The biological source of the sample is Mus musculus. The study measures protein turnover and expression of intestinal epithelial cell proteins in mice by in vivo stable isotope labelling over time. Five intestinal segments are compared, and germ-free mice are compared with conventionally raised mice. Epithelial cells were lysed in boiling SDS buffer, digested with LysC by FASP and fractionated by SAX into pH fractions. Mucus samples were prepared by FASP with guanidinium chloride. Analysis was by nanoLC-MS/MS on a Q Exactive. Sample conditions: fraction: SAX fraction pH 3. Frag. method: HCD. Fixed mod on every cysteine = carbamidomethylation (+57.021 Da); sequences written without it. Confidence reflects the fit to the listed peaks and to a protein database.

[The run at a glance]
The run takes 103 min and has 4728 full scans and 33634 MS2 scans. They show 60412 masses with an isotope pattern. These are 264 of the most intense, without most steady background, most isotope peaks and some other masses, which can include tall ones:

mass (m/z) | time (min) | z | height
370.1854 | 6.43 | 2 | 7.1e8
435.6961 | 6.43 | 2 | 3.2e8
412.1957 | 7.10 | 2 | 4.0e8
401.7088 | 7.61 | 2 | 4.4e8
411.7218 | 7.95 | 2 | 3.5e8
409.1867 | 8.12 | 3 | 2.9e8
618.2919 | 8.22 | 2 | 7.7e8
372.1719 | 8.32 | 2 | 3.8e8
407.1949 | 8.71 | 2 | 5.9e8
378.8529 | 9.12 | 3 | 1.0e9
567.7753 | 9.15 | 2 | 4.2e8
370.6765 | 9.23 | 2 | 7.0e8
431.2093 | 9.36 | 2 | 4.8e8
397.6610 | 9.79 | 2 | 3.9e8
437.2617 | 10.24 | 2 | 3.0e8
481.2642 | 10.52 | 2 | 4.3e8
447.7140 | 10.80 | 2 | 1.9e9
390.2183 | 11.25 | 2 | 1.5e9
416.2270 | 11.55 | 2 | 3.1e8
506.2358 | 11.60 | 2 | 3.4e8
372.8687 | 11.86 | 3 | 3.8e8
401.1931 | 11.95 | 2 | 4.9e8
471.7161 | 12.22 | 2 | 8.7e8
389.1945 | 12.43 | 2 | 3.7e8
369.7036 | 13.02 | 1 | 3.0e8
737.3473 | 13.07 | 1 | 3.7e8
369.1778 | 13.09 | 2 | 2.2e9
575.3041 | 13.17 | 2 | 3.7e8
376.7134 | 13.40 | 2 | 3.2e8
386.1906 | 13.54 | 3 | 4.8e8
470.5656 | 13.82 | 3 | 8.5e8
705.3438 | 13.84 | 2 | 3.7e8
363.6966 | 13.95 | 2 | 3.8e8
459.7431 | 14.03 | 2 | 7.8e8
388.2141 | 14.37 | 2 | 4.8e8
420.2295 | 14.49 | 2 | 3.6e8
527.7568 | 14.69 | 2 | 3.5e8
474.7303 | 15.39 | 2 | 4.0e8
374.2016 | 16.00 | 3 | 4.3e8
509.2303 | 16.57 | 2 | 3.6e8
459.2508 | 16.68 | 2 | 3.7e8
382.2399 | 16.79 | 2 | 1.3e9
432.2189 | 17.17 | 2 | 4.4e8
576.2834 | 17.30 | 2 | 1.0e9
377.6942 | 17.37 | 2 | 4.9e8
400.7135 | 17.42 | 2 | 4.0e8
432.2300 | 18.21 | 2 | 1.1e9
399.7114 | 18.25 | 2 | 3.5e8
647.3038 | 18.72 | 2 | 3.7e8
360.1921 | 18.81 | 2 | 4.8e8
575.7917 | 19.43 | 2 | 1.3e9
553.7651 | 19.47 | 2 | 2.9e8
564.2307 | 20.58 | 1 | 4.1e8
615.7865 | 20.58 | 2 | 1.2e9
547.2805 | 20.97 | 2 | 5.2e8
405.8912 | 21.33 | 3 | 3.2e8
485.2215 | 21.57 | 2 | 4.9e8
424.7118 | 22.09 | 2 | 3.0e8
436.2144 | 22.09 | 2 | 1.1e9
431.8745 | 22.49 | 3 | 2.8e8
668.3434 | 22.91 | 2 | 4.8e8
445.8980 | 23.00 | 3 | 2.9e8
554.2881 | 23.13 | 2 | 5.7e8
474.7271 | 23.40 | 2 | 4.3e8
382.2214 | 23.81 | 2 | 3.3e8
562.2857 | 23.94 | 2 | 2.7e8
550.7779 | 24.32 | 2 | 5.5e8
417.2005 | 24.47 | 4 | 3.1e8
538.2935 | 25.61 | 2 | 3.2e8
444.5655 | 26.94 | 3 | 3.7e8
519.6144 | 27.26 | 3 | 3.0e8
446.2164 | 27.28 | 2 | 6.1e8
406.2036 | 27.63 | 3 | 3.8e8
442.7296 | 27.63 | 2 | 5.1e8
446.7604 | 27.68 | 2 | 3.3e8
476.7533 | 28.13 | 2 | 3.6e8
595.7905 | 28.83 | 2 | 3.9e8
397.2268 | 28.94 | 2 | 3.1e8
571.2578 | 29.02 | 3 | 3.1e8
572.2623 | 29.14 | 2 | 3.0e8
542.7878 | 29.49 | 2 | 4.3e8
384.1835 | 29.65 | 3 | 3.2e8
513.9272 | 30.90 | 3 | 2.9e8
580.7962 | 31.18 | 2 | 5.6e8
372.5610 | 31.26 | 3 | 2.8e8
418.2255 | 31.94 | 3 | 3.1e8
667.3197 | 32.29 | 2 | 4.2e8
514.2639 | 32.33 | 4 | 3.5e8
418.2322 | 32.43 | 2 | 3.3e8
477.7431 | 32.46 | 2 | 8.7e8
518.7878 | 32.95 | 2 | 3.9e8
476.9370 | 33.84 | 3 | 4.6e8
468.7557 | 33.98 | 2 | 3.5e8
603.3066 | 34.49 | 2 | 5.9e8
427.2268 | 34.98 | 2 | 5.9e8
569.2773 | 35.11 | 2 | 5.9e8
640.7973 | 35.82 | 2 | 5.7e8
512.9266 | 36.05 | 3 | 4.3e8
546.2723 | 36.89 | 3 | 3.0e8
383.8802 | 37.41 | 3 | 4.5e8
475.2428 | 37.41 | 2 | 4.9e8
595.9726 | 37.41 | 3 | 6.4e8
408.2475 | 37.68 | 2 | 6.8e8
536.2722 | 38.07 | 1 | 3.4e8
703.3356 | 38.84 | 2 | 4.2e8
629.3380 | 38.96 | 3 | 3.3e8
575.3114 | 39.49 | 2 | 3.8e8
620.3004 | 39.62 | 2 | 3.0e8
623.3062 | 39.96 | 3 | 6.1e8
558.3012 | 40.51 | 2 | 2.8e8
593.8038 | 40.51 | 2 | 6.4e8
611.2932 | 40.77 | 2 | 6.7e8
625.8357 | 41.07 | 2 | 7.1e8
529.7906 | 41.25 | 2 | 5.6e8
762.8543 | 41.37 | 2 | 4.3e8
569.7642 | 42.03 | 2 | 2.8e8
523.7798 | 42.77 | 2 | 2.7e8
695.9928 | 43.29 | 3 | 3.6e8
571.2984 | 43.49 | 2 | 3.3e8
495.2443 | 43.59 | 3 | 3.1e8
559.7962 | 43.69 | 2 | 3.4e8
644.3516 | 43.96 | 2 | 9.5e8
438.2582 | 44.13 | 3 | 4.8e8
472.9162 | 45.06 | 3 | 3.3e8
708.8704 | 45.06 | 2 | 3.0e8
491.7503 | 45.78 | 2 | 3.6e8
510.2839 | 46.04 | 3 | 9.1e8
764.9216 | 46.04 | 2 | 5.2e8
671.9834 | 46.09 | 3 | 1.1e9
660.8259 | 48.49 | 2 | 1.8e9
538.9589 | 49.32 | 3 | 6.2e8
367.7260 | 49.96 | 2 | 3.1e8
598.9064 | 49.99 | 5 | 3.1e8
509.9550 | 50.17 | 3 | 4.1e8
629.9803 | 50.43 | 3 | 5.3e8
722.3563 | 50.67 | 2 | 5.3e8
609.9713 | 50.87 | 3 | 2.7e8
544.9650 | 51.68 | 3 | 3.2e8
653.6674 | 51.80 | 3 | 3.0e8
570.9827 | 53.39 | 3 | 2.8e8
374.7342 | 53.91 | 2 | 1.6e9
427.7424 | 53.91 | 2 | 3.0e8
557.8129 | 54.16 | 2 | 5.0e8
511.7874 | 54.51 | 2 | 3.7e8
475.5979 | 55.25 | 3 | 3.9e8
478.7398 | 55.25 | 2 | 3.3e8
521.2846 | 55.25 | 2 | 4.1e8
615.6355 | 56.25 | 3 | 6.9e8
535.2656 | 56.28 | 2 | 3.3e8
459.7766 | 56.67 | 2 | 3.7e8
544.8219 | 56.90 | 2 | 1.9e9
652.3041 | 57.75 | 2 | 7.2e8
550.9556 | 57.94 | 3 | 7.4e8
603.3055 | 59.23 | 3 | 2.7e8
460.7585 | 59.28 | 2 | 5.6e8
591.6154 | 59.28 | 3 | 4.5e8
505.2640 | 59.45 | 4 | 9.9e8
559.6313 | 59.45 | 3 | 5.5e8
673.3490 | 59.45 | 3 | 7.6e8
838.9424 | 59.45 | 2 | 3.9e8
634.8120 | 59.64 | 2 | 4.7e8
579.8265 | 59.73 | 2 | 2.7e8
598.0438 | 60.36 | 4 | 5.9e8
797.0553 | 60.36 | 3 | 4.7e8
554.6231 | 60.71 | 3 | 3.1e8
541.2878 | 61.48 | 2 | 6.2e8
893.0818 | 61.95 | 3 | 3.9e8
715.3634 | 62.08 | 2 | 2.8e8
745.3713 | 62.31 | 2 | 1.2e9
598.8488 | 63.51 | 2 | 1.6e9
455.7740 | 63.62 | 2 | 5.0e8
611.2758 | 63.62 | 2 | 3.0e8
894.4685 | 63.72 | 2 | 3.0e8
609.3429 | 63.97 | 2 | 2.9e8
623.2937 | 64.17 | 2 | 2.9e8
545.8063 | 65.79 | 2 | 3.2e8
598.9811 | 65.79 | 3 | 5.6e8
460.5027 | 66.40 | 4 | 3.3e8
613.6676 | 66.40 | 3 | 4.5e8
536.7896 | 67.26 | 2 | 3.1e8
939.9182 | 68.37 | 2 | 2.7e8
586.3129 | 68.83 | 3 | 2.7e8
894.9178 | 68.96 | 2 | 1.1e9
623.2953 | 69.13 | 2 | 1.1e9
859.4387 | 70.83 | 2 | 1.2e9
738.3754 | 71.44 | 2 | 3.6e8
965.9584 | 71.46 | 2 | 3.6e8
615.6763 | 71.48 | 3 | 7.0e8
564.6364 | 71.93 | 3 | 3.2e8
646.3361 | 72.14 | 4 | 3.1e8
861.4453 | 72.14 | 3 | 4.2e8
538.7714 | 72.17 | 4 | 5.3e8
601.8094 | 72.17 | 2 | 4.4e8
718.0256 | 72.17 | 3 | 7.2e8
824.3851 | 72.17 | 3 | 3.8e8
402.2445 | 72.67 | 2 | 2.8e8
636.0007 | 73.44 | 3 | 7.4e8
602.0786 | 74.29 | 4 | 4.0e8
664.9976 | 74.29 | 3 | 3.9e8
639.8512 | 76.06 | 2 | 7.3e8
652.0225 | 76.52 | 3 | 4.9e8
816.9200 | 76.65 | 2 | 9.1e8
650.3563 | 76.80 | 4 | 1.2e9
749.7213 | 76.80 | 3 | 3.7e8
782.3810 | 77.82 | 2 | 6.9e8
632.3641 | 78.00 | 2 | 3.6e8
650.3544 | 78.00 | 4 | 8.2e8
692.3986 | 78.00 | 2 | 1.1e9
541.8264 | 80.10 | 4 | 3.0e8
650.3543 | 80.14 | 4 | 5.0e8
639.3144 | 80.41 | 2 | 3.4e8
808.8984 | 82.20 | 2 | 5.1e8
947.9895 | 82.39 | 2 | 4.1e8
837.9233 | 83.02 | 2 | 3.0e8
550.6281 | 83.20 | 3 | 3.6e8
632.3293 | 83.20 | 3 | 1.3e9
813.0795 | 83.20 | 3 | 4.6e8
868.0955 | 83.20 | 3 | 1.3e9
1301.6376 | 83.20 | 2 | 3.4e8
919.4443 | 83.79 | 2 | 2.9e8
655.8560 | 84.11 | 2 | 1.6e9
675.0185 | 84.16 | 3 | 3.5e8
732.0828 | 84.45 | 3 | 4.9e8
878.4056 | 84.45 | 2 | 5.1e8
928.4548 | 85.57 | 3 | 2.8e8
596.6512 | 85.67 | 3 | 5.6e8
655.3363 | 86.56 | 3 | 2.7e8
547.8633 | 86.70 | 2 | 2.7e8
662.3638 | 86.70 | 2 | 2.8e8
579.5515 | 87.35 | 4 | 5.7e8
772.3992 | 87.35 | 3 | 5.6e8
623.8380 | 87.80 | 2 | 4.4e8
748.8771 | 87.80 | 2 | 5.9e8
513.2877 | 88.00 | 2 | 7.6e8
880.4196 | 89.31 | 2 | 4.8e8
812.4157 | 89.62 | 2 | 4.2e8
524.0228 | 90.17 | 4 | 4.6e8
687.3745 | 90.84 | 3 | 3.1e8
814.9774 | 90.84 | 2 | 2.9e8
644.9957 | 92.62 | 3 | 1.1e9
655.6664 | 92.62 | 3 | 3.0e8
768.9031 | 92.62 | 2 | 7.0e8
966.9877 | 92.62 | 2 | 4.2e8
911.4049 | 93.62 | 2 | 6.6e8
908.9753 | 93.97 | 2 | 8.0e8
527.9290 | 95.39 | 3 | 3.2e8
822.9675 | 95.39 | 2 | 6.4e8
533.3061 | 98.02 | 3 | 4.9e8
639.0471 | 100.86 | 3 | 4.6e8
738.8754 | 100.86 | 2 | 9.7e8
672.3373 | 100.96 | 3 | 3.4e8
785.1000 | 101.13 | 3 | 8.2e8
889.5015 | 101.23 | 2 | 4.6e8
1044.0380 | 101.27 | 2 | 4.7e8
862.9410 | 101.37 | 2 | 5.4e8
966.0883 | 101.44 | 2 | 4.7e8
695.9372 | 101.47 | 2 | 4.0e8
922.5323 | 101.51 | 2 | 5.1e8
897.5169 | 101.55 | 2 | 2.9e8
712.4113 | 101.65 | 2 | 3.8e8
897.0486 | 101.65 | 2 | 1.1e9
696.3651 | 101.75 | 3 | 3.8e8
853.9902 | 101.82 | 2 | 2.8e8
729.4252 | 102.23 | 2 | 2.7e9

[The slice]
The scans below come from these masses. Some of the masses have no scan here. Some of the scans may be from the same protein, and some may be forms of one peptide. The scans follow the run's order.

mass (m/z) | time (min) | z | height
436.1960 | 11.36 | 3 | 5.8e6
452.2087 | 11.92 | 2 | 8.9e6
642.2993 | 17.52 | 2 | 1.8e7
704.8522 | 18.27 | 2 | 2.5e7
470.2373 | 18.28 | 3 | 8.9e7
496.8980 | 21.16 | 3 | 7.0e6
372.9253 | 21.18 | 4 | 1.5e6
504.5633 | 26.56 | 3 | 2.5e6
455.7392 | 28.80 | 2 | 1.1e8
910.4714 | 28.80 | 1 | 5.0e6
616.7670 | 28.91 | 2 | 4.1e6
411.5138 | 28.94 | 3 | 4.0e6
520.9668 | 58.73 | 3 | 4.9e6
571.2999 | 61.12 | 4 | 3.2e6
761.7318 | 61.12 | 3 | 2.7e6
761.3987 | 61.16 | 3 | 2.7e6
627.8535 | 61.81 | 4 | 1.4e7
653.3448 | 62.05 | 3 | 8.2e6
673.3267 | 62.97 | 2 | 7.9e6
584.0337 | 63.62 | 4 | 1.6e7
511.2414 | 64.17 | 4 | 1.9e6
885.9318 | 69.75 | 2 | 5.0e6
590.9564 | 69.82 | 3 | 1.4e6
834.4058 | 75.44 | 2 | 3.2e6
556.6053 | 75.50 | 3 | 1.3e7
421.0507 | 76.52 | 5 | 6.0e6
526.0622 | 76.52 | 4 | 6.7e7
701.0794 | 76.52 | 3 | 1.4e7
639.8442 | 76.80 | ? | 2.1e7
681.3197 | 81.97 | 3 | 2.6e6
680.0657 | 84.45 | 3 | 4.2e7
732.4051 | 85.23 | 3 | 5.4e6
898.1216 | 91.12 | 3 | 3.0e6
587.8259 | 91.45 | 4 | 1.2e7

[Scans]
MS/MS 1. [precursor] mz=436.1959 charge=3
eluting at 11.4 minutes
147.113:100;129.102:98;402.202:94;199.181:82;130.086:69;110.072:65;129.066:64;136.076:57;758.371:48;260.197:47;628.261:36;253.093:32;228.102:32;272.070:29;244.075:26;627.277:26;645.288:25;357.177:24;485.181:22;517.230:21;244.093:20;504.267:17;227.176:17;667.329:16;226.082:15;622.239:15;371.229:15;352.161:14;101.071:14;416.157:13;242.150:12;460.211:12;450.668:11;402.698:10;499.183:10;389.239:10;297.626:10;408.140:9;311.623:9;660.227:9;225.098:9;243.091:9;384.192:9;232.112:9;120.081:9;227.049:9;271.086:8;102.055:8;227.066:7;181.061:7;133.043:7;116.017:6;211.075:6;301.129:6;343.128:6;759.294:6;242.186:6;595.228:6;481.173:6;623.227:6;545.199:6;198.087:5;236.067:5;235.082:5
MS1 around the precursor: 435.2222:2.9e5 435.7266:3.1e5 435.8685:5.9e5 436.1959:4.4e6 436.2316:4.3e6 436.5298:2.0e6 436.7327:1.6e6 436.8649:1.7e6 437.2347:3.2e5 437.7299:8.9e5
Putative peptide: QCVDHYN[Deamidated]EIK (99%)
From: NADH dehydrogenase [ubiquinone] 1 alpha subcomplex subunit 10, mitochondrial (Ndufa10, Q99LC3)
Peak assignments: 147.113: y1 | 260.197: y2 | 389.239: y3 | 504.267: y4 | 667.329: y5 | 402.698: y6++ | 460.211: y7++ | 129.102: y1-H2O | 130.086: y1-NH3 | 242.186: y2-H2O | 371.229: y3-H2O | 271.086: b2-H2O | 272.070: b2-NH3 | 485.181: b4-H2O | 622.239: b5-H2O | 623.227: b5-NH3 | 311.623: b5-H2O++ | 450.668: b7-H2O++ | 101.071: a1 | 352.161: int. VDH | 408.140: int. YN[Deamidated]E | 416.157: int. DHY | 545.199: int. HYN[Deamidated]E | 102.055: imm. E | 110.072: imm. H | 133.043: imm. C(cam) | 136.076: imm. Y

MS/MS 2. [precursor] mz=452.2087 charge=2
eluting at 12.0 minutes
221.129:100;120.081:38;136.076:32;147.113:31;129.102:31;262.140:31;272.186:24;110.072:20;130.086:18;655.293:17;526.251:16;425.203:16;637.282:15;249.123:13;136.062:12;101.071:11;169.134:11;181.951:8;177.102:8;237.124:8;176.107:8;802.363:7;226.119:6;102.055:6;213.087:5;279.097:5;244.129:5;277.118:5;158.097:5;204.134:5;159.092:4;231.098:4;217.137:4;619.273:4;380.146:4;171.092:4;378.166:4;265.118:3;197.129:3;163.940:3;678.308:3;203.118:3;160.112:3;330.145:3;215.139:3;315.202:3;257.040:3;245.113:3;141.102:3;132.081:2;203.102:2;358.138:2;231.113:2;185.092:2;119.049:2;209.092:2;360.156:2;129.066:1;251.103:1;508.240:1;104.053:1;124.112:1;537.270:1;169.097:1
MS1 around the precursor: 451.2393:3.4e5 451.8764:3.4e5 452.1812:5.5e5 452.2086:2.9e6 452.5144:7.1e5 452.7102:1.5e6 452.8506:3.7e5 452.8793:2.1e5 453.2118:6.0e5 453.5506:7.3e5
Putative peptide: TFETYDK (99%)
From: Baculoviral IAP repeat-containing protein 1b (Naip2, Q9QUK4)
Peak assignments: 147.113: y1 | 262.140: y2 | 425.203: y3 | 526.251: y4 | 655.293: y5 | 802.363: y6 | 249.123: b2 | 378.166: b3 | 129.102: y1-H2O | 130.086: y1-NH3 | 244.129: y2-H2O | 245.113: y2-NH3 | 508.240: y4-H2O | 637.282: y5-H2O | 231.113: b2-H2O | 360.156: b3-H2O | 221.129: a2 | 203.102: int. ET-CO | 213.087: int. ET-H2O | 231.098: int. ET | 237.124: int. TY-CO | 251.103: int. YD-CO | 265.118: int. TY | 277.118: int. FE | 279.097: int. YD | 380.146: int. TYD | 102.055: imm. E | 120.081: imm. F | 136.076: imm. Y

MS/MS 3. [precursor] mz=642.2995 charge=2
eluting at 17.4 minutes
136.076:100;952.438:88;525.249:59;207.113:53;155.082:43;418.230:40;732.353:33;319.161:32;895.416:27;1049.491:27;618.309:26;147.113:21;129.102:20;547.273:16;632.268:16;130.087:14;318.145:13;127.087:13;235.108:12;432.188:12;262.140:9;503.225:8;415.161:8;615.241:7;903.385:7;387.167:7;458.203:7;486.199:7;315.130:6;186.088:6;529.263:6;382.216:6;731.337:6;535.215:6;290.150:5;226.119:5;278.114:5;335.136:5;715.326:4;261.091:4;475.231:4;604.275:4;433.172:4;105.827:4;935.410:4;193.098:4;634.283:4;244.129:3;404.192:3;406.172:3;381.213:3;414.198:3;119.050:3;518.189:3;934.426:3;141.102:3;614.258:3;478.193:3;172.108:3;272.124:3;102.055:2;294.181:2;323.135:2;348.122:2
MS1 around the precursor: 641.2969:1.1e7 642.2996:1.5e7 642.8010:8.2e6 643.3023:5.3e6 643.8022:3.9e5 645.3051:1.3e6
Putative peptide: YAPGYNAEVGDK (99%)
From: NADH dehydrogenase [ubiquinone] 1 alpha subcomplex subunit 10, mitochondrial (Ndufa10, Q99LC3)
Peak assignments: 147.113: y1 | 262.140: y2 | 319.161: y3 | 418.230: y4 | 547.273: y5 | 618.309: y6 | 732.353: y7 | 895.416: y8 | 952.438: y9 | 1049.491: y10 | 525.249: y10++ | 235.108: b2 | 129.102: y1-H2O | 130.087: y1-NH3 | 244.129: y2-H2O | 529.263: y5-H2O | 715.326: y7-NH3 | 934.426: y9-H2O | 935.410: y9-NH3 | 207.113: a2 | 127.087: int. PG-CO | 155.082: int. PG | 186.088: int. NA | 226.119: int. APG | 272.124: int. VGD | 278.114: int. YN | 315.130: int. NAE | 318.145: int. PGY | 335.136: int. GYN | 406.172: int. GYNA | 414.198: int. NAEV | 432.188: int. PGYN | 478.193: int. YNAE | 503.225: int. PGYNA | 632.268: int. PGYNAE | 102.055: imm. E | 136.076: imm. Y

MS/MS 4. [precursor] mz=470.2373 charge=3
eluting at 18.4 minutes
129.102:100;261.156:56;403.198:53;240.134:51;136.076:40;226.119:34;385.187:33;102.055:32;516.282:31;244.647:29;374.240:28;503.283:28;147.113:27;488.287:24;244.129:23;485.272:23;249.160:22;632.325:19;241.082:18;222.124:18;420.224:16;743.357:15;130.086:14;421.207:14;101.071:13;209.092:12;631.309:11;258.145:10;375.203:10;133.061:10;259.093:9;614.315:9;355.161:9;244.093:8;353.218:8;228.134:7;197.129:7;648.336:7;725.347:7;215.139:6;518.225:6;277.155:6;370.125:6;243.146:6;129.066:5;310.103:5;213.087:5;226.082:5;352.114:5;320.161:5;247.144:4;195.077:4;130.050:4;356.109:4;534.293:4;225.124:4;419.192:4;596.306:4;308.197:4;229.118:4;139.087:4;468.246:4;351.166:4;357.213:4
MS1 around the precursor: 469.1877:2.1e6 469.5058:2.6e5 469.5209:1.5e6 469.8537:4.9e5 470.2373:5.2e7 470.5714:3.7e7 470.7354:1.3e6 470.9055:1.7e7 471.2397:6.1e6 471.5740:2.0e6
Putative peptide: EKYIDQEELNK (99%)
From: Heat shock protein HSP 90-beta (Hsp90ab1, P11499) (or a close relative)
Peak assignments: 147.113: y1 | 261.156: y2 | 374.240: y3 | 503.283: y4 | 632.325: y5 | 258.145: b2 | 421.207: b3 | 534.293: b4 | 129.102: y1-H2O | 130.086: y1-NH3 | 243.146: y2-H2O | 244.129: y2-NH3 | 357.213: y3-NH3 | 485.272: y4-H2O | 614.315: y5-H2O | 743.357: y6-NH3 | 240.134: b2-H2O | 403.198: b3-H2O | 516.282: b4-H2O | 631.309: b5-H2O | 102.055: a1 | 228.134: int. LN | 229.118: int. ID | 241.082: int. EE-H2O | 244.093: int. DQ | 249.160: int. YI-CO | 259.093: int. EE | 277.155: int. YI | 101.071: imm. Q | 136.076: imm. Y

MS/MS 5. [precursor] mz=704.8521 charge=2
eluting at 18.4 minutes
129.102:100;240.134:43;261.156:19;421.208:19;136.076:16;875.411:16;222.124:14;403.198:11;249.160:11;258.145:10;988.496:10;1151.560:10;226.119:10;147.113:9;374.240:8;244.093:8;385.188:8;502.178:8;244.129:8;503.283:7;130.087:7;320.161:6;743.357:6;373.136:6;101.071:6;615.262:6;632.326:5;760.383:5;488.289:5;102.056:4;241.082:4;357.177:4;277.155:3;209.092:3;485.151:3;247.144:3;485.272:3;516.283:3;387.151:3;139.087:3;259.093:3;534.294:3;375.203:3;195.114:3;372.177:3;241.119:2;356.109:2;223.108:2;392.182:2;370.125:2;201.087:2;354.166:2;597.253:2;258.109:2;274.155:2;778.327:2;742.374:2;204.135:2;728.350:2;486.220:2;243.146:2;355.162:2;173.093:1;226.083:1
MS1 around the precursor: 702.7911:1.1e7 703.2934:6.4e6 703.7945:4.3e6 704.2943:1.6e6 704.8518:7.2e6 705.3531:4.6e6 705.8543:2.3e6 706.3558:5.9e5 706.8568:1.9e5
Same neutral mass as scan 4, at another charge and at about the same time. Shared peaks include scan 4's b2, b3, b4, y1, y2, y3, y4 and y5.
Putative peptide: EKYIDQEELNK (99%)
From: Heat shock protein HSP 90-beta (Hsp90ab1, P11499) (or a close relative)
Peak assignments: 147.113: y1 | 261.156: y2 | 374.240: y3 | 503.283: y4 | 632.326: y5 | 760.383: y6 | 875.411: y7 | 988.496: y8 | 1151.560: y9 | 258.145: b2 | 421.208: b3 | 534.294: b4 | 129.102: y1-H2O | 130.087: y1-NH3 | 243.146: y2-H2O | 244.129: y2-NH3 | 485.272: y4-H2O | 742.374: y6-H2O | 743.357: y6-NH3 | 240.134: b2-H2O | 241.119: b2-NH3 | 403.198: b3-H2O | 516.283: b4-H2O | 102.056: a1 | 241.082: int. EE-H2O | 244.093: int. DQ | 249.160: int. YI-CO | 258.109: int. QE | 259.093: int. EE | 277.155: int. YI | 354.166: int. EEL-H2O | 357.177: int. IDQ | 372.177: int. EEL | 373.136: int. DQE | 387.151: int. QEE | 392.182: int. YID | 486.220: int. IDQE | 502.178: int. DQEE | 101.071: imm. Q | 136.076: imm. Y

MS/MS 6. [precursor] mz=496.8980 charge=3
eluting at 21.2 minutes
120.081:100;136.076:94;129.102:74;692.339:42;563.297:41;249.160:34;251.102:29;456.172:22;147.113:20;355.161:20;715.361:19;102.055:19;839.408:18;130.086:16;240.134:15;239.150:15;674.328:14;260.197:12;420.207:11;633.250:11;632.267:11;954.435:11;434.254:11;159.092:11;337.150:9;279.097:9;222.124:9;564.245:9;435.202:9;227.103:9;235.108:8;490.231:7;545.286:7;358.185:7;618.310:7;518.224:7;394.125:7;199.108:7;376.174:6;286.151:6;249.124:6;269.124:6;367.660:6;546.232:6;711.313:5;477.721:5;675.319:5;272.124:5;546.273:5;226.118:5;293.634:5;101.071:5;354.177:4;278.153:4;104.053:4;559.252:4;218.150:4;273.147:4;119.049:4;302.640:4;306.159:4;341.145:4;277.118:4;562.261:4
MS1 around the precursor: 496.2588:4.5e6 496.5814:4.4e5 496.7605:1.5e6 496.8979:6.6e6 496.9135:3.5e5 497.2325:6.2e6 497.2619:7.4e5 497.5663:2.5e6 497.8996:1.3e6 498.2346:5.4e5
Putative peptide: QKDYDFEERMK (99%)
From: Zinc finger matrin-type protein 2 (Zmat2, Q9CPW7)
Peak assignments: 147.113: y1 | 278.153: y2 | 434.254: y3 | 563.297: y4 | 692.339: y5 | 839.408: y6 | 420.207: y6++ | 954.435: y7 | 477.721: y7++ | 559.252: y8++ | 129.102: y1-H2O | 130.086: y1-NH3 | 545.286: y4-H2O | 546.273: y4-NH3 | 273.147: y4-H2O++ | 674.328: y5-H2O | 675.319: y5-NH3 | 239.150: b2-H2O | 240.134: b2-NH3 | 120.081: b2-H2O++ | 354.177: b3-H2O | 355.161: b3-NH3 | 518.224: b4-NH3 | 632.267: b5-H2O | 633.250: b5-NH3 | 101.071: a1 | 249.124: int. FE-CO | 251.102: int. DY-CO | 277.118: int. FE | 279.097: int. DY | 286.151: int. ER | 394.125: int. DYD | 546.232: int. EERM | 562.261: int. FEER | 102.055: imm. E | 104.053: imm. M | 136.076: imm. Y

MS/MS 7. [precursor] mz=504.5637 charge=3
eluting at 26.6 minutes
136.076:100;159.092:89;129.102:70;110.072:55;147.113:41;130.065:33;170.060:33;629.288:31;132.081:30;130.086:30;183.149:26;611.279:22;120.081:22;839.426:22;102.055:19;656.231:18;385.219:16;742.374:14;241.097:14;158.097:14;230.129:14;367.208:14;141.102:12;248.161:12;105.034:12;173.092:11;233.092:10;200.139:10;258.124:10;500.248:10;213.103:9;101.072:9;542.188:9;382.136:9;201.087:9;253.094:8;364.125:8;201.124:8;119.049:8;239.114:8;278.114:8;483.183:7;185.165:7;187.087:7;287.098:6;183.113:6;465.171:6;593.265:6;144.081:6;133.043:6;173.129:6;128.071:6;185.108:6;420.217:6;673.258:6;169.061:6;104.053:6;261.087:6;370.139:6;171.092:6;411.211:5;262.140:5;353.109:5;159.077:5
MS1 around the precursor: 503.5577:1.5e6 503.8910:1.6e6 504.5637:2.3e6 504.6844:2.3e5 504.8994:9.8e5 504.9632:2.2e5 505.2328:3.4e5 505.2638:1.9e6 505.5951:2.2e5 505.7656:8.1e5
Putative peptide: WAEGDNPIEDHTK (99%)
From: Baculoviral IAP repeat-containing protein 1b (Naip2, Q9QUK4)
Peak assignments: 147.113: y1 | 248.161: y2 | 385.219: y3 | 500.248: y4 | 629.288: y5 | 742.374: y6 | 839.426: y7 | 420.217: y7++ | 258.124: b2 | 673.258: b6 | 129.102: y1-H2O | 130.086: y1-NH3 | 367.208: y3-H2O | 611.279: y5-H2O | 411.211: y7-H2O++ | 656.231: b6-NH3 | 230.129: a2 | 287.098: int. GDN | 364.125: int. EDH-H2O | 382.136: int. EDH | 483.183: int. EDHT | 102.055: imm. E | 110.072: imm. H | 159.092: imm. W

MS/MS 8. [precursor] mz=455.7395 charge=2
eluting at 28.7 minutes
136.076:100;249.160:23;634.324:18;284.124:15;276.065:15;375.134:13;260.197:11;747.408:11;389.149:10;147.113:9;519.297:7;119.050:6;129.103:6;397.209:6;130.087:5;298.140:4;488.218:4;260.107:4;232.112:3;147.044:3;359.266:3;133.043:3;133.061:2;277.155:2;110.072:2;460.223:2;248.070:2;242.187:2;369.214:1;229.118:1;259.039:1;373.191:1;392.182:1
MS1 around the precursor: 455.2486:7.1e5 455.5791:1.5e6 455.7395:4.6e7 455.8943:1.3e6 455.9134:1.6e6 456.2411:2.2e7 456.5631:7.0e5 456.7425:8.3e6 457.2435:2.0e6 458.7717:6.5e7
Putative peptide: YLDCVIK (99%)
From: Cytochrome P450 4V2 (Cyp4v2, Q9DBW0) (or a close relative)
Peak assignments: 147.113: y1 | 260.197: y2 | 359.266: y3 | 519.297: y4 | 634.324: y5 | 747.408: y6 | 277.155: b2 | 392.182: b3 | 129.103: y1-H2O | 130.087: y1-NH3 | 242.187: y2-H2O | 249.160: a2 | 229.118: int. LD | 232.112: int. CV-CO | 248.070: int. DC-CO | 260.107: int. CV | 276.065: int. DC | 373.191: int. CVI | 375.134: int. DCV | 389.149: int. LDC | 488.218: int. LDCV | 133.043: imm. C(cam) | 136.076: imm. Y

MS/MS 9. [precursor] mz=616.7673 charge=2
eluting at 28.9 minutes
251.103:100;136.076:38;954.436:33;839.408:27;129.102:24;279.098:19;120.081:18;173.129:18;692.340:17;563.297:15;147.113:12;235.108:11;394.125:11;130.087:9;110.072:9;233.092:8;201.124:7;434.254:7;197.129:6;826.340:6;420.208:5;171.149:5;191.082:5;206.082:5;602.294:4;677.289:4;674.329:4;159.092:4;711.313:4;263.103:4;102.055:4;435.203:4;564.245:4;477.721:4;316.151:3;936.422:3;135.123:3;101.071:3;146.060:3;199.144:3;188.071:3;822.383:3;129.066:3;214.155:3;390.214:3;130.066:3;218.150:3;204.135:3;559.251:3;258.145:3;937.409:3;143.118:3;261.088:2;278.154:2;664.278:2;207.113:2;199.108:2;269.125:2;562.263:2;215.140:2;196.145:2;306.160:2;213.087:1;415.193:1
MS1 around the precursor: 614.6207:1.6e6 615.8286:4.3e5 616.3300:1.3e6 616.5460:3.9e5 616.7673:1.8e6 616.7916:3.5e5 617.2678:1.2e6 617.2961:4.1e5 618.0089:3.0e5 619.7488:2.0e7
Compared with scan 6, this peptide measures about 256.15 Da lighter. Shared peaks include scan 6's y3, y4, y5, y6, y6++, y7, y7++ and y8++.
Putative peptide: DYDFEERMK (99%)
From: Zinc finger matrin-type protein 2 (Zmat2, Q9CPW7)
Peak assignments: 147.113: y1 | 278.154: y2 | 434.254: y3 | 563.297: y4 | 692.340: y5 | 839.408: y6 | 420.208: y6++ | 954.436: y7 | 477.721: y7++ | 559.251: y8++ | 279.098: b2 | 394.125: b3 | 129.102: y1-H2O | 130.087: y1-NH3 | 674.329: y5-H2O | 822.383: y6-NH3 | 936.422: y7-H2O | 937.409: y7-NH3 | 261.088: b2-H2O | 251.103: a2 | 235.108: int. DF-CO | 263.103: int. DF | 415.193: int. EER | 562.263: int. FEER | 102.055: imm. E | 120.081: imm. F | 136.076: imm. Y

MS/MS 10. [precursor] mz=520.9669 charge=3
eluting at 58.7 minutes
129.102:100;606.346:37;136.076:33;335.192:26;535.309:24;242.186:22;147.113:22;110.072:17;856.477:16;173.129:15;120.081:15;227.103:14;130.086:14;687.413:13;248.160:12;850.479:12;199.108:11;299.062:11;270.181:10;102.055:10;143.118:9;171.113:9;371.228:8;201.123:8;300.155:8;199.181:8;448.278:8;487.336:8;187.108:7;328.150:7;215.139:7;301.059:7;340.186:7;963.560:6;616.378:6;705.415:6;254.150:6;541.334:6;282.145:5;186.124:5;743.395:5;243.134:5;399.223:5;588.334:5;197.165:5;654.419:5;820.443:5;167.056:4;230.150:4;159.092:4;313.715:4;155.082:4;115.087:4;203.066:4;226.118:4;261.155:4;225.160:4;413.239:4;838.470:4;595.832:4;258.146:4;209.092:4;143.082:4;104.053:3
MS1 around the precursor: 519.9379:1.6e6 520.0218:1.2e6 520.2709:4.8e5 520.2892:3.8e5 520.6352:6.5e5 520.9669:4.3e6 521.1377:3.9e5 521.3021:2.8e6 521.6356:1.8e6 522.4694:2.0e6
Putative peptide: IKLEGLSDVASISTK (99%)
From: StAR-related lipid transfer protein 4 (Stard4, Q99JV5)
Peak assignments: 147.113: y1 | 248.160: y2 | 335.192: y3 | 448.278: y4 | 535.309: y5 | 606.346: y6 | 705.415: y7 | 820.443: y8 | 242.186: b2 | 541.334: b5 | 654.419: b6 | 371.228: b7++ | 856.477: b8 | 129.102: y1-H2O | 130.086: y1-NH3 | 230.150: y2-H2O | 159.092: y3-H2O++ | 588.334: y6-H2O | 225.160: b2-NH3 | 838.470: b8-H2O | 258.146: int. GLS | 282.145: int. LEG-H2O | 300.155: int. LEG | 413.239: int. LEGL | 102.055: imm. E

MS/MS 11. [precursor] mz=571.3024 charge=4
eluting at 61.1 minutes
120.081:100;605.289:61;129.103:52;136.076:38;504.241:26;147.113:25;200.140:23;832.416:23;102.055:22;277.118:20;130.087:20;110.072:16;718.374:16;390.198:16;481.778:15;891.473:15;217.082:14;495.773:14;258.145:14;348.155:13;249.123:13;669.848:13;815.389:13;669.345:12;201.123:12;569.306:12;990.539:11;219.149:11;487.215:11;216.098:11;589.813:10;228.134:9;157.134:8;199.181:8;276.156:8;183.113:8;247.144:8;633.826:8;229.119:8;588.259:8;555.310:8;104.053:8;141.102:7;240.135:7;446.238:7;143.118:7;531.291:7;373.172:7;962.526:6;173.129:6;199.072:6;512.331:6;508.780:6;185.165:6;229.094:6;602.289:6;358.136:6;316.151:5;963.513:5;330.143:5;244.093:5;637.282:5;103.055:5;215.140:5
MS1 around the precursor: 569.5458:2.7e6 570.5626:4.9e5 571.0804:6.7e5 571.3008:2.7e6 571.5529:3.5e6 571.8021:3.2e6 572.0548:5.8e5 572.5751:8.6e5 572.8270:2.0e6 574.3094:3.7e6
Putative peptide: LGRGKYSEVFEAINITNNEK (99%)
From: Casein kinase II subunit alpha (Csnk2a1, Q60737)
Peak assignments: 147.113: y1 | 276.156: y2 | 390.198: y3 | 504.241: y4 | 605.289: y5 | 718.374: y6 | 832.416: y7 | 512.331: b5 | 891.473: b8 | 446.238: b8++ | 990.539: b9 | 495.773: b9++ | 569.306: b10++ | 633.826: b11++ | 669.345: b12++ | 129.103: y1-H2O | 130.087: y1-NH3 | 258.145: y2-H2O | 373.172: y3-NH3 | 487.215: y4-NH3 | 588.259: y5-NH3 | 815.389: y7-NH3 | 143.118: a2 | 199.072: int. SE-H2O | 200.140: int. IN-CO | 201.123: int. EV-CO | 215.140: int. IT | 216.098: int. TN | 217.082: int. SE | 219.149: int. VF-CO | 228.134: int. IN | 229.094: int. NN | 229.119: int. EV | 244.093: int. NE | 247.144: int. VF | 249.123: int. FE-CO | 277.118: int. FE | 316.151: int. SEV | 330.143: int. TNN | 348.155: int. FEA | 358.136: int. NNE | 102.055: imm. E | 120.081: imm. F | 136.076: imm. Y | 669.848: b12++ 13C

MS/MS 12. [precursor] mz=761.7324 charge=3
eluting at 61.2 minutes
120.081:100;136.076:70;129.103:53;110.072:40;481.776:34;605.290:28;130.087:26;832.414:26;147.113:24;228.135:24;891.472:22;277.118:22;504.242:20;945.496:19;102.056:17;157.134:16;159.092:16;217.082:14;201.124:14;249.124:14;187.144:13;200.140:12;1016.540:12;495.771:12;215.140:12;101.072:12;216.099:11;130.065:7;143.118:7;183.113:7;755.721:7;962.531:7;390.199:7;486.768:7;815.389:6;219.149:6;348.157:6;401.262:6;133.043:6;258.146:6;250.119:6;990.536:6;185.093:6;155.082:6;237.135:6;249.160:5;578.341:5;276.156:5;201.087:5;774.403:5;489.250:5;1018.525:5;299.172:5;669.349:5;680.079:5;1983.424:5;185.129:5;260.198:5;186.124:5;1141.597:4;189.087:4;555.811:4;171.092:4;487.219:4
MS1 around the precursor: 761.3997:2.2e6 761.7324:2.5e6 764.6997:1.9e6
Putative peptide: LGRGKYSEVFEAINITNNEK selected as M+1 (99%)
From: Casein kinase II subunit alpha (Csnk2a1, Q60737)
Peak assignments: 147.113: y1 | 276.156: y2 | 390.199: y3 | 504.242: y4 | 605.290: y5 | 832.414: y7 | 945.496: y8 | 1016.540: y9 | 891.472: b8 | 990.536: b9 | 495.771: b9++ | 669.349: b12++ | 129.103: y1-H2O | 130.087: y1-NH3 | 258.146: y2-H2O | 130.065: y2-NH3++ | 487.219: y4-NH3 | 815.389: y7-NH3 | 486.768: b9-H2O++ | 774.403: b14-NH3++ | 143.118: a2 | 755.721: prec-NH3+++ | 1141.597: prec++ | 157.134: int. AI-CO | 185.129: int. AI | 186.124: int. GK | 187.144: int. IT-CO | 189.087: int. SE-CO | 200.140: int. IN-CO | 201.087: int. EA | 215.140: int. IT | 216.099: int. TN | 217.082: int. SE | 228.135: int. IN | 249.124: int. FE-CO | 277.118: int. FE | 299.172: int. AIN | 348.157: int. FEA | 102.056: imm. E | 120.081: imm. F | 136.076: imm. Y

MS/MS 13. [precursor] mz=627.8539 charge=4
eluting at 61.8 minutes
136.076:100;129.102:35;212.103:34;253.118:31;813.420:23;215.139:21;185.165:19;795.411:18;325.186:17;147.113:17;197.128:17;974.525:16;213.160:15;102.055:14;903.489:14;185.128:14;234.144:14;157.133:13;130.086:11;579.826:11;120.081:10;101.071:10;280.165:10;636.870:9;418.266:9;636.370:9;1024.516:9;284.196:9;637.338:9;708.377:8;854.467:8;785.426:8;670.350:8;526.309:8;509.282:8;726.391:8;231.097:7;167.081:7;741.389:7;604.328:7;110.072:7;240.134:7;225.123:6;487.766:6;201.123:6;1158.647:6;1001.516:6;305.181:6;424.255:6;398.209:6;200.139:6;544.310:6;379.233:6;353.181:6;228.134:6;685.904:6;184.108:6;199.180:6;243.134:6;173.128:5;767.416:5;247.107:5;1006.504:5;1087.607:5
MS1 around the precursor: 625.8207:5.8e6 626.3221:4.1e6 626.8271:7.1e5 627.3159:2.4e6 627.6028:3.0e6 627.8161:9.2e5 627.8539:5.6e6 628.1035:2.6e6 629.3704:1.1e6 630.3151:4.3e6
Putative peptide: ELQRQASPNIVIALAGNKADLASK selected as M+1 (99%)
From: Ras-related protein Rab-5C (Rab5c, P35278)
Peak assignments: 147.113: y1 | 234.144: y2 | 305.181: y3 | 418.266: y4 | 604.328: y6 | 903.489: y9 | 974.525: y10 | 487.766: y10++ | 1087.607: y11 | 544.310: y11++ | 1158.647: y12 | 579.826: y12++ | 636.370: y13++ | 685.904: y14++ | 243.134: b2 | 726.391: b6 | 813.420: b7 | 1024.516: b9 | 129.102: y1-H2O | 130.086: y1-NH3 | 201.123: y4-NH3++ | 225.123: b2-H2O | 353.181: b3-H2O | 509.282: b4-H2O | 637.338: b5-H2O | 708.377: b6-H2O | 795.411: b7-H2O | 398.209: b7-H2O++ | 1006.504: b9-H2O | 102.055: a1 | 215.139: a2 | 785.426: a7 | 284.196: int. VIA | 325.186: int. PNI | 424.255: int. PNIV | 526.309: int. LQRQ | 101.071: imm. Q | 636.870: y13++ 13C

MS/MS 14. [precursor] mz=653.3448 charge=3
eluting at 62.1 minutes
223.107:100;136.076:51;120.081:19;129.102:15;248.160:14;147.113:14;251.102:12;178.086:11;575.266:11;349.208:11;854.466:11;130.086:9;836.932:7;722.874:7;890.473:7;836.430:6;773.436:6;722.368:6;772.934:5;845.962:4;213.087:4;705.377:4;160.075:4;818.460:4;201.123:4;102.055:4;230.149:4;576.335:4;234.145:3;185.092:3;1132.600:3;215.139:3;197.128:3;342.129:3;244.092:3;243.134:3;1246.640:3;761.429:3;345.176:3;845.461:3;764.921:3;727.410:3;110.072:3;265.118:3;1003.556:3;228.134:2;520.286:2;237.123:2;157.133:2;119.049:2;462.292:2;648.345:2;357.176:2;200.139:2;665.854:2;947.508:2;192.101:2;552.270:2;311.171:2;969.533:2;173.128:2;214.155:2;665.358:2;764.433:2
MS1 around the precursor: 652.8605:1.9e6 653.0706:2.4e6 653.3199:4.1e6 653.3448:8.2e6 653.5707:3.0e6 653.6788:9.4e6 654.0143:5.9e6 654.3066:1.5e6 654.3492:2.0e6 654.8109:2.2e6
Putative peptide: SYYTVRQLELENLTTK (99%)
From: Tyrosine-protein phosphatase non-receptor type 1 (Ptpn1, P35821)
Peak assignments: 147.113: y1 | 248.160: y2 | 349.208: y3 | 462.292: y4 | 576.335: y5 | 705.377: y6 | 818.460: y7 | 947.508: y8 | 772.934: y13++ | 854.466: y14++ | 251.102: b2 | 129.102: y1-H2O | 130.086: y1-NH3 | 230.149: y2-H2O | 845.461: y14-H2O++ | 223.107: a2 | 173.128: int. TV-CO | 197.128: int. LT-H2O | 200.139: int. NL-CO | 201.123: int. TV | 215.139: int. LT | 228.134: int. NL | 237.123: int. YT-CO | 243.134: int. LE | 244.092: int. EN | 265.118: int. YT | 357.176: int. LEN | 520.286: int. YTVR | 102.055: imm. E | 136.076: imm. Y | 773.436: y13++ 13C | 845.962: y14-H2O++ 13C

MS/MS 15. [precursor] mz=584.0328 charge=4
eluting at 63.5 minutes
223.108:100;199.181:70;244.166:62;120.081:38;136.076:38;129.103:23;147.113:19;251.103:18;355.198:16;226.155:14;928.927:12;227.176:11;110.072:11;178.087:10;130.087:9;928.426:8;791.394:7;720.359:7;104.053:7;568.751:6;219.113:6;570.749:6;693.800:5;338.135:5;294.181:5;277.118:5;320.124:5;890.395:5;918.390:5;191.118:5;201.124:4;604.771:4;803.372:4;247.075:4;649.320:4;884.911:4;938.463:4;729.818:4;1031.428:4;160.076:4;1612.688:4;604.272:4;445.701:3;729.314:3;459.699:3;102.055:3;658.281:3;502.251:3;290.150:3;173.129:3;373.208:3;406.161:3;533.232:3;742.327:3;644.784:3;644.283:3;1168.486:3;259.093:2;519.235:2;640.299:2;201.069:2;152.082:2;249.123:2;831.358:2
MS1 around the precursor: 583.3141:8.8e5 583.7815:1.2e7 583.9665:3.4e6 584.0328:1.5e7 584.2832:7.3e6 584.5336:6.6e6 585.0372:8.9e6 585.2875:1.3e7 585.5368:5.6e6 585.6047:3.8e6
Putative peptide: unknown

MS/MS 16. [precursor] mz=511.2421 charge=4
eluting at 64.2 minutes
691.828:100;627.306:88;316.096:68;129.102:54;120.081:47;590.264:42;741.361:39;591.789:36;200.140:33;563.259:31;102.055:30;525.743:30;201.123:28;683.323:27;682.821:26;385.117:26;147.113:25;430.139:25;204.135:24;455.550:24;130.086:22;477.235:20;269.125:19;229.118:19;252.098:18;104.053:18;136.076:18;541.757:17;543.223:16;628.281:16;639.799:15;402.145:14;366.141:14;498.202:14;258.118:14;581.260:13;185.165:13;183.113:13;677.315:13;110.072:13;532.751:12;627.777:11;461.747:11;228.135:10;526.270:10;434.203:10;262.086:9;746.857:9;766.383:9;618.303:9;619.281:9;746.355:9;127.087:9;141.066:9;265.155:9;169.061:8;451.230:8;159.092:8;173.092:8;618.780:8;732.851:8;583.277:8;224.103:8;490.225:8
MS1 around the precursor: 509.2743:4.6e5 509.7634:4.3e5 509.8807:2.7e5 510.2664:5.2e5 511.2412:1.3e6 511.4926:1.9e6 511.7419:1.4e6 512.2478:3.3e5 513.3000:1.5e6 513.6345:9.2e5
Putative peptide: EGM[Oxidation]NIVEAMERFGSRN[Deamidated]GK (95%)
From: Peptidyl-prolyl cis-trans isomerase A (Ppia, P17742)
Peak assignments: 147.113: y1 | 204.135: y2 | 159.092: y4+++ | 766.383: y7 | 461.747: y8++ | 526.270: y9++ | 591.789: y10++ | 627.306: y11++ | 691.828: y12++ | 741.361: y13++ | 129.102: y1-H2O | 130.086: y1-NH3 | 583.277: y10-NH3++ | 618.303: y11-H2O++ | 682.821: y12-H2O++ | 732.851: y13-NH3++ | 169.061: b2-H2O | 316.096: b3-H2O | 430.139: b4-H2O | 543.223: b5-H2O | 102.055: a1 | 200.140: int. NI-CO | 201.123: int. VE-CO | 228.135: int. NI | 229.118: int. VE | 262.086: int. M[Oxidation]N | 104.053: imm. M | 120.081: imm. F | 683.323: y12-H2O++ 13C

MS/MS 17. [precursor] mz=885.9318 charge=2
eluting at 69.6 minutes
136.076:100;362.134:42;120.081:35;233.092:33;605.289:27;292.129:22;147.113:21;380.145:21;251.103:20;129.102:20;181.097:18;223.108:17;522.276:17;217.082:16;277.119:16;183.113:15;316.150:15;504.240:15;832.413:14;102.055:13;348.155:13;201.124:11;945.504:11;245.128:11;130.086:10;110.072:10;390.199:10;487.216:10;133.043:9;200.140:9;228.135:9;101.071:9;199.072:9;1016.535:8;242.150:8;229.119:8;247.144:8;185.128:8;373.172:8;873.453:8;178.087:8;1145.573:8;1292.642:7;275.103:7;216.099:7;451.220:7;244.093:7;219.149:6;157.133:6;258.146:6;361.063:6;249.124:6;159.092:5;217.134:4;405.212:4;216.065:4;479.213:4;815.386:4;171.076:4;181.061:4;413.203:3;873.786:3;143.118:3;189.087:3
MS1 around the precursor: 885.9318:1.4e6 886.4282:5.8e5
Relative to scan 11, this peptide measures about 511.33 Da lighter. The peaks in common include that scan's y1, y3, y4, y5 and y7. Shifted by that mass: scan 11's b8 to 380.145 (b3 here), b9 to 479.213 (b4 here).
Putative peptide: YSEVFEAINITNNEK (99%)
From: Casein kinase II subunit alpha (Csnk2a1, Q60737)
Peak assignments: 147.113: y1 | 390.199: y3 | 504.240: y4 | 605.289: y5 | 832.413: y7 | 945.504: y8 | 1016.535: y9 | 1145.573: y10 | 1292.642: y11 | 251.103: b2 | 380.145: b3 | 479.213: b4 | 129.102: y1-H2O | 130.086: y1-NH3 | 258.146: y2-H2O | 373.172: y3-NH3 | 487.216: y4-NH3 | 815.386: y7-NH3 | 233.092: b2-H2O | 362.134: b3-H2O | 223.108: a2 | 451.220: a4 | 157.133: int. AI-CO | 185.128: int. AI | 189.087: int. SE-CO | 199.072: int. SE-H2O | 200.140: int. IN-CO | 201.124: int. EV-CO | 216.099: int. TN | 217.082: int. SE | 219.149: int. VF-CO | 228.135: int. IN | 229.119: int. EV | 244.093: int. NE | 247.144: int. VF | 249.124: int. FE-CO | 277.119: int. FE | 316.150: int. SEV | 348.155: int. FEA | 102.055: imm. E | 120.081: imm. F | 136.076: imm. Y

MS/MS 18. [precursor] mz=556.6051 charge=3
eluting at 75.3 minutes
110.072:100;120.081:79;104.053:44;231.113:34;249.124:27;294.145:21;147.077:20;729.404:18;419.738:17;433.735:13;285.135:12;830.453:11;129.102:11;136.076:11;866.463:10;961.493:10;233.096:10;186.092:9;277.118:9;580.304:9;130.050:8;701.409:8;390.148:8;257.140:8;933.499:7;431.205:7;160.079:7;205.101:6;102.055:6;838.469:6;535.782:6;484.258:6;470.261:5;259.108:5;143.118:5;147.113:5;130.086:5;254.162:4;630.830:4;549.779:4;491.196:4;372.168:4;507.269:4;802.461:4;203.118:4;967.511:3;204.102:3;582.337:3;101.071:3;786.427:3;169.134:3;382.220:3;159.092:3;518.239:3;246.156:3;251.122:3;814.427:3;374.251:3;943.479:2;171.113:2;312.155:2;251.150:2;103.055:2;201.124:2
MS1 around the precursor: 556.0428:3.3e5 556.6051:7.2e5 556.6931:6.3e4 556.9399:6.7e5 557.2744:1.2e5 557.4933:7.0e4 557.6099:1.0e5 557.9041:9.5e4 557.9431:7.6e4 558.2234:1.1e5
Putative peptide: EFMTPRQLSFHFQ (99%)
From: Tryptophan--tRNA ligase, cytoplasmic (Wars1, P32921)
Peak assignments: 147.077: y1 | 294.145: y2 | 431.205: y3 | 580.304: y9++ | 630.830: y10++ | 277.118: b2 | 130.050: y1-NH3 | 259.108: b2-H2O | 390.148: b3-H2O | 491.196: b4-H2O | 102.055: a1 | 249.124: a2 | 201.124: int. LS | 205.101: int. MT-CO | 233.096: int. MT | 254.162: int. PR | 257.140: int. FH-CO | 285.135: int. FH | 372.168: int. SFH | 382.220: int. PRQ | 582.337: int. PRQLS | 729.404: int. PRQLSF | 101.071: imm. Q | 104.053: imm. M | 110.072: imm. H | 120.081: imm. F

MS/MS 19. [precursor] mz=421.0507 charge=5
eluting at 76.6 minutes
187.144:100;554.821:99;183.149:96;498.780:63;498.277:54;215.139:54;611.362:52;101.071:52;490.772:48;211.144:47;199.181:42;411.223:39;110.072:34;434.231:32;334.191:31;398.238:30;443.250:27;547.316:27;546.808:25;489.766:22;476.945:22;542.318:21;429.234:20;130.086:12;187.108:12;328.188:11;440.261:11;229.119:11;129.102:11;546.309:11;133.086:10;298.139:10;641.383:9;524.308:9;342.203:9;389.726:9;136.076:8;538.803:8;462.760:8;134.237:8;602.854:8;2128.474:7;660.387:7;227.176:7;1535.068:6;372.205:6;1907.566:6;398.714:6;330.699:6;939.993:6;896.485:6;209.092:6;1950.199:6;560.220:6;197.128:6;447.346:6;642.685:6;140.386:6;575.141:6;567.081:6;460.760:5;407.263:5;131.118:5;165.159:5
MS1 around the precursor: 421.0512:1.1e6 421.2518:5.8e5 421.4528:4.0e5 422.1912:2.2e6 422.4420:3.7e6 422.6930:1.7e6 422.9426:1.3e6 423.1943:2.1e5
Putative peptide: TLIDVLQPLIAEHQARRK (99%)
From: Tryptophan--tRNA ligase, cytoplasmic (Wars1, P32921)
Peak assignments: 398.238: y6++ | 462.760: y7++ | 498.277: y8++ | 554.821: y9++ | 611.362: y10++ | 440.261: y11+++ | 215.139: b2 | 443.250: b4 | 542.318: b5 | 129.102: y1-H2O | 130.086: y1-NH3 | 641.383: y5-NH3 | 389.726: y6-NH3++ | 489.766: y8-NH3++ | 546.309: y9-NH3++ | 602.854: y10-NH3++ | 197.128: b2-H2O | 524.308: b5-H2O | 187.144: a2 | 183.149: int. PL-CO | 199.181: int. LI-CO | 211.144: int. PL | 227.176: int. LI | 229.119: int. ID | 328.188: int. IDV | 342.203: int. LID | 101.071: imm. Q | 110.072: imm. H | 498.780: y8++ 13C

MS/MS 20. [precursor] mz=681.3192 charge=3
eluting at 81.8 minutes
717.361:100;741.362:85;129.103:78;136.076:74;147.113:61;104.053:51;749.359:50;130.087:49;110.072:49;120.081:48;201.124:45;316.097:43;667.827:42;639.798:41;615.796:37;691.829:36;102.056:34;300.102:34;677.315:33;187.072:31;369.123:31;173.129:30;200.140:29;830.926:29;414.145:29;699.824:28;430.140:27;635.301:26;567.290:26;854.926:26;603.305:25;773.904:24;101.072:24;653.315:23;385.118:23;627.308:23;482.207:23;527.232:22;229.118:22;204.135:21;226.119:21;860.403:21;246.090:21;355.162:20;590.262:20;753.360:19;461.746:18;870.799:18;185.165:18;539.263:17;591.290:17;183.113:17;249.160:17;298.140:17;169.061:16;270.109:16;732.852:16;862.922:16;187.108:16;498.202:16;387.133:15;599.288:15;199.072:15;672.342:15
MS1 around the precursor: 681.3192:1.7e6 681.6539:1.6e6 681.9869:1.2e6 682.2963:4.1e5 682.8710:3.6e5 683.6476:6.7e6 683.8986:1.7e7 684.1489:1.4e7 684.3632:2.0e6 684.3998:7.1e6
Same neutral mass as scan 16, at another charge, but 18 min later. A modification may sit on another residue here, which would move the fragments between the two sites. The peaks in common include scan 16's y1, y2 and y8++.
Putative peptide: EGMNIVEAM[Oxidation]ERFGSRN[Deamidated]GK (55%); else EGM[Oxidation]NIVEAMERFGSRN[Deamidated]GK (35%)
Too few site-determining ions to place the modification firmly.
From: Peptidyl-prolyl cis-trans isomerase A (Ppia, P17742)
Peak assignments under the best match: 147.113: y1 | 204.135: y2 | 461.746: y8++ | 635.301: y11++ | 699.824: y12++ | 749.359: y13++ | 862.922: y15++ | 187.072: b2 | 129.103: y1-H2O | 130.087: y1-NH3 | 187.108: y2-NH3 | 603.305: y11-CH4SO++ | 667.827: y12-CH4SO++ | 717.361: y13-CH4SO++ | 830.926: y15-CH4SO++ | 169.061: b2-H2O | 300.102: b3-H2O | 414.145: b4-H2O | 527.232: b5-H2O | 102.056: a1 | 104.053: imm. M | 120.081: imm. F

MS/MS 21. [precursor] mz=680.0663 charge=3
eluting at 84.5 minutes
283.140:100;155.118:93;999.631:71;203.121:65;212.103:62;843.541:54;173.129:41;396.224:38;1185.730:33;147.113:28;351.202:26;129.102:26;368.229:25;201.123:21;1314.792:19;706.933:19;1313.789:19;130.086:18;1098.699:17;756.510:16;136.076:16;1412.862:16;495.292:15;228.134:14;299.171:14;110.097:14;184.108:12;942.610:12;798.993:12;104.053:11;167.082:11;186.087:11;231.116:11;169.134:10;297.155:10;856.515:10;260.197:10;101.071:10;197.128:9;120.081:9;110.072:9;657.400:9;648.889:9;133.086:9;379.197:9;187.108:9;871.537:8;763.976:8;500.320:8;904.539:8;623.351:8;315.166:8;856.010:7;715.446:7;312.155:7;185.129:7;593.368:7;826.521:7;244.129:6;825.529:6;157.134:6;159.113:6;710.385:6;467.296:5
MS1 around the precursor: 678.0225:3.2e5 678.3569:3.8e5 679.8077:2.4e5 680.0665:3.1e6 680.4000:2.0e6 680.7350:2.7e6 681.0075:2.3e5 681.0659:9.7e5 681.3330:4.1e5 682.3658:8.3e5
Putative peptide: VMPNAIVQSVGVSGGRLLIK (99%)
From: Apoptosis-inducing factor 1, mitochondrial (Aifm1, Q9Z0X1)
Peak assignments: 147.113: y1 | 260.197: y2 | 756.510: y7 | 843.541: y8 | 942.610: y9 | 999.631: y10 | 500.320: y10++ | 1098.699: y11 | 1185.730: y12 | 593.368: y12++ | 1313.789: y13 | 657.400: y13++ | 1412.862: y14 | 706.933: y14++ | 798.993: y16++ | 856.010: y17++ | 904.539: y18++ | 231.116: b2 | 129.102: y1-H2O | 130.086: y1-NH3 | 825.529: y8-H2O | 826.521: y8-NH3 | 648.889: y13-NH3++ | 203.121: a2 | 244.129: int. SVG | 283.140: int. PNA | 297.155: int. VQS-H2O | 299.171: int. NAI | 315.166: int. VQS | 396.224: int. PNAI | 495.292: int. PNAIV | 623.351: int. PNAIVQ | 101.071: imm. Q | 104.053: imm. M | 856.515: y17++ 13C | 1314.792: y13 13C

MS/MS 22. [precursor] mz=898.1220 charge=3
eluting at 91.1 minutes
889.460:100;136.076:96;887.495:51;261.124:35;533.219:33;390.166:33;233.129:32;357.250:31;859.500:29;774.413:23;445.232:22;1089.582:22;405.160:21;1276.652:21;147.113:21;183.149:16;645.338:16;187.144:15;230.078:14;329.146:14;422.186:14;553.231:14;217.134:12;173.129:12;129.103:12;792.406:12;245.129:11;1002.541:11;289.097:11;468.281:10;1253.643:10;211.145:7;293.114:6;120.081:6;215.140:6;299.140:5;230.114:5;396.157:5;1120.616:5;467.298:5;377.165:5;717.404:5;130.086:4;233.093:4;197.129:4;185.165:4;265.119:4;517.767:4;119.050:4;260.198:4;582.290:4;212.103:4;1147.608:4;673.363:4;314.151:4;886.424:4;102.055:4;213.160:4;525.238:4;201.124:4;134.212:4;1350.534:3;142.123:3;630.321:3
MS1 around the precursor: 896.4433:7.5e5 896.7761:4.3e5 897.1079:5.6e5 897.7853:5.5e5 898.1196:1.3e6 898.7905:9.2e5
Putative peptide: LTSSRTQLPYEYYSLPFCQPIK selected as M+1 (99%)
From: Transmembrane 9 superfamily member 4 (Tm9sf4, Q8BH24)
Peak assignments: 147.113: y1 | 260.198: y2 | 357.250: y3 | 645.338: y5 | 792.406: y6 | 889.460: y7 | 445.232: y7++ | 1002.541: y8 | 1089.582: y9 | 215.140: b2 | 774.413: b7 | 887.495: b8 | 1147.608: b10 | 1276.652: b11 | 129.103: y1-H2O | 130.086: y1-NH3 | 467.298: y4-H2O | 468.281: y4-NH3 | 197.129: b2-H2O | 630.321: b11-NH3++ | 187.144: a2 | 859.500: a8 | 173.129: int. SL-CO | 183.149: int. LP-CO | 201.124: int. SL | 211.145: int. LP | 212.103: int. TQ-H2O | 217.134: int. PF-CO | 230.114: int. TQ | 233.129: int. PY-CO | 245.129: int. PF | 261.124: int. PY | 265.119: int. YE-CO | 289.097: int. CQ | 293.114: int. YE | 390.166: int. PYE | 405.160: int. PFC | 533.219: int. PFCQ | 553.231: int. PYEY | 102.055: imm. E | 120.081: imm. F | 136.076: imm. Y

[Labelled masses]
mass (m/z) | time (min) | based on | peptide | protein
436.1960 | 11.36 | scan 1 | QCVDHYN[Deamidated]EIK | Ndufa10
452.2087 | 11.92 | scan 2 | TFETYDK | Naip2
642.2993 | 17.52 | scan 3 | YAPGYNAEVGDK | Ndufa10
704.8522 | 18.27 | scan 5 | EKYIDQEELNK | Hsp90ab1 (or a close relative)
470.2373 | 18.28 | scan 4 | EKYIDQEELNK | Hsp90ab1 (or a close relative)
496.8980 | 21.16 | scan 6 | QKDYDFEERMK | Zmat2
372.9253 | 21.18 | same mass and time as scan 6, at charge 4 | QKDYDFEERMK | Zmat2
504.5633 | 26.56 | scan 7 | WAEGDNPIEDHTK | Naip2
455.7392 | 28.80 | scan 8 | YLDCVIK | Cyp4v2 (or a close relative)
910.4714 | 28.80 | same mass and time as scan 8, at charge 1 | YLDCVIK | Cyp4v2 (or a close relative)
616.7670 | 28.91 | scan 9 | DYDFEERMK | Zmat2
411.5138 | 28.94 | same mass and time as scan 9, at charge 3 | DYDFEERMK | Zmat2
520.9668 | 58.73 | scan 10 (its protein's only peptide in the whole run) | IKLEGLSDVASISTK | Stard4 (rests on one peptide)
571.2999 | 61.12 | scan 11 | LGRGKYSEVFEAINITNNEK | Csnk2a1
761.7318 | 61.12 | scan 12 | LGRGKYSEVFEAINITNNEK selected as M+1 | Csnk2a1
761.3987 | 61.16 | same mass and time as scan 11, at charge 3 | LGRGKYSEVFEAINITNNEK | Csnk2a1
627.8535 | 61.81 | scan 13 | ELQRQASPNIVIALAGNKADLASK selected as M+1 | Rab5c
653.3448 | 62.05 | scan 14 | SYYTVRQLELENLTTK | Ptpn1
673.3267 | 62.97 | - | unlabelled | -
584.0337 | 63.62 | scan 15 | unlabelled | -
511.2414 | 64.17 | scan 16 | EGM[Oxidation]NIVEAMERFGSRN[Deamidated]GK | Ppia
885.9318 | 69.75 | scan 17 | YSEVFEAINITNNEK | Csnk2a1
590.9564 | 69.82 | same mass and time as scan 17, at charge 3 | YSEVFEAINITNNEK | Csnk2a1
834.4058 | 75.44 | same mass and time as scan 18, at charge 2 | EFMTPRQLSFHFQ | Wars1
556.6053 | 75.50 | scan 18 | EFMTPRQLSFHFQ | Wars1
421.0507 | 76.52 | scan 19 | TLIDVLQPLIAEHQARRK | Wars1
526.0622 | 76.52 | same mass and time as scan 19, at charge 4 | TLIDVLQPLIAEHQARRK | Wars1
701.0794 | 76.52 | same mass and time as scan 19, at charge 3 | TLIDVLQPLIAEHQARRK | Wars1
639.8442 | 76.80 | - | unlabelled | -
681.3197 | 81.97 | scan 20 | EGMNIVEAM[Oxidation]ERFGSRN[Deamidated]GK (site uncertain) | Ppia
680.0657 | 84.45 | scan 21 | VMPNAIVQSVGVSGGRLLIK | Aifm1
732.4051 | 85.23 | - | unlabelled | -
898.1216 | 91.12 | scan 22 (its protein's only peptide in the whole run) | LTSSRTQLPYEYYSLPFCQPIK selected as M+1 | Tm9sf4 (rests on one peptide)
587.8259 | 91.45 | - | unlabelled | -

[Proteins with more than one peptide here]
- Scans 1 and 3: 2 peptides of NADH dehydrogenase [ubiquinone] 1 alpha subcomplex subunit 10, mitochondrial (Ndufa10, Q99LC3). These scans cover residues 182-191 and 339-350 of its 355 residues.
- Scans 2 and 7: 2 peptides of Baculoviral IAP repeat-containing protein 1b (Naip2, Q9QUK4). These scans cover residues 66-72 and 325-337 of its 1447 residues.
- Scans 6 and 9: 2 peptides of Zinc finger matrin-type protein 2 (Zmat2, Q9CPW7). These scans cover residues 137-147 of its 199 residues.
- Scans 11, 12 and 17: 2 peptides of Casein kinase II subunit alpha (Csnk2a1, Q60737). These scans cover residues 45-64 of its 391 residues.
- Scans 18 and 19: 2 peptides of Tryptophan--tRNA ligase, cytoplasmic (Wars1, P32921). These scans cover residues 437-454 and 463-475 of its 481 residues.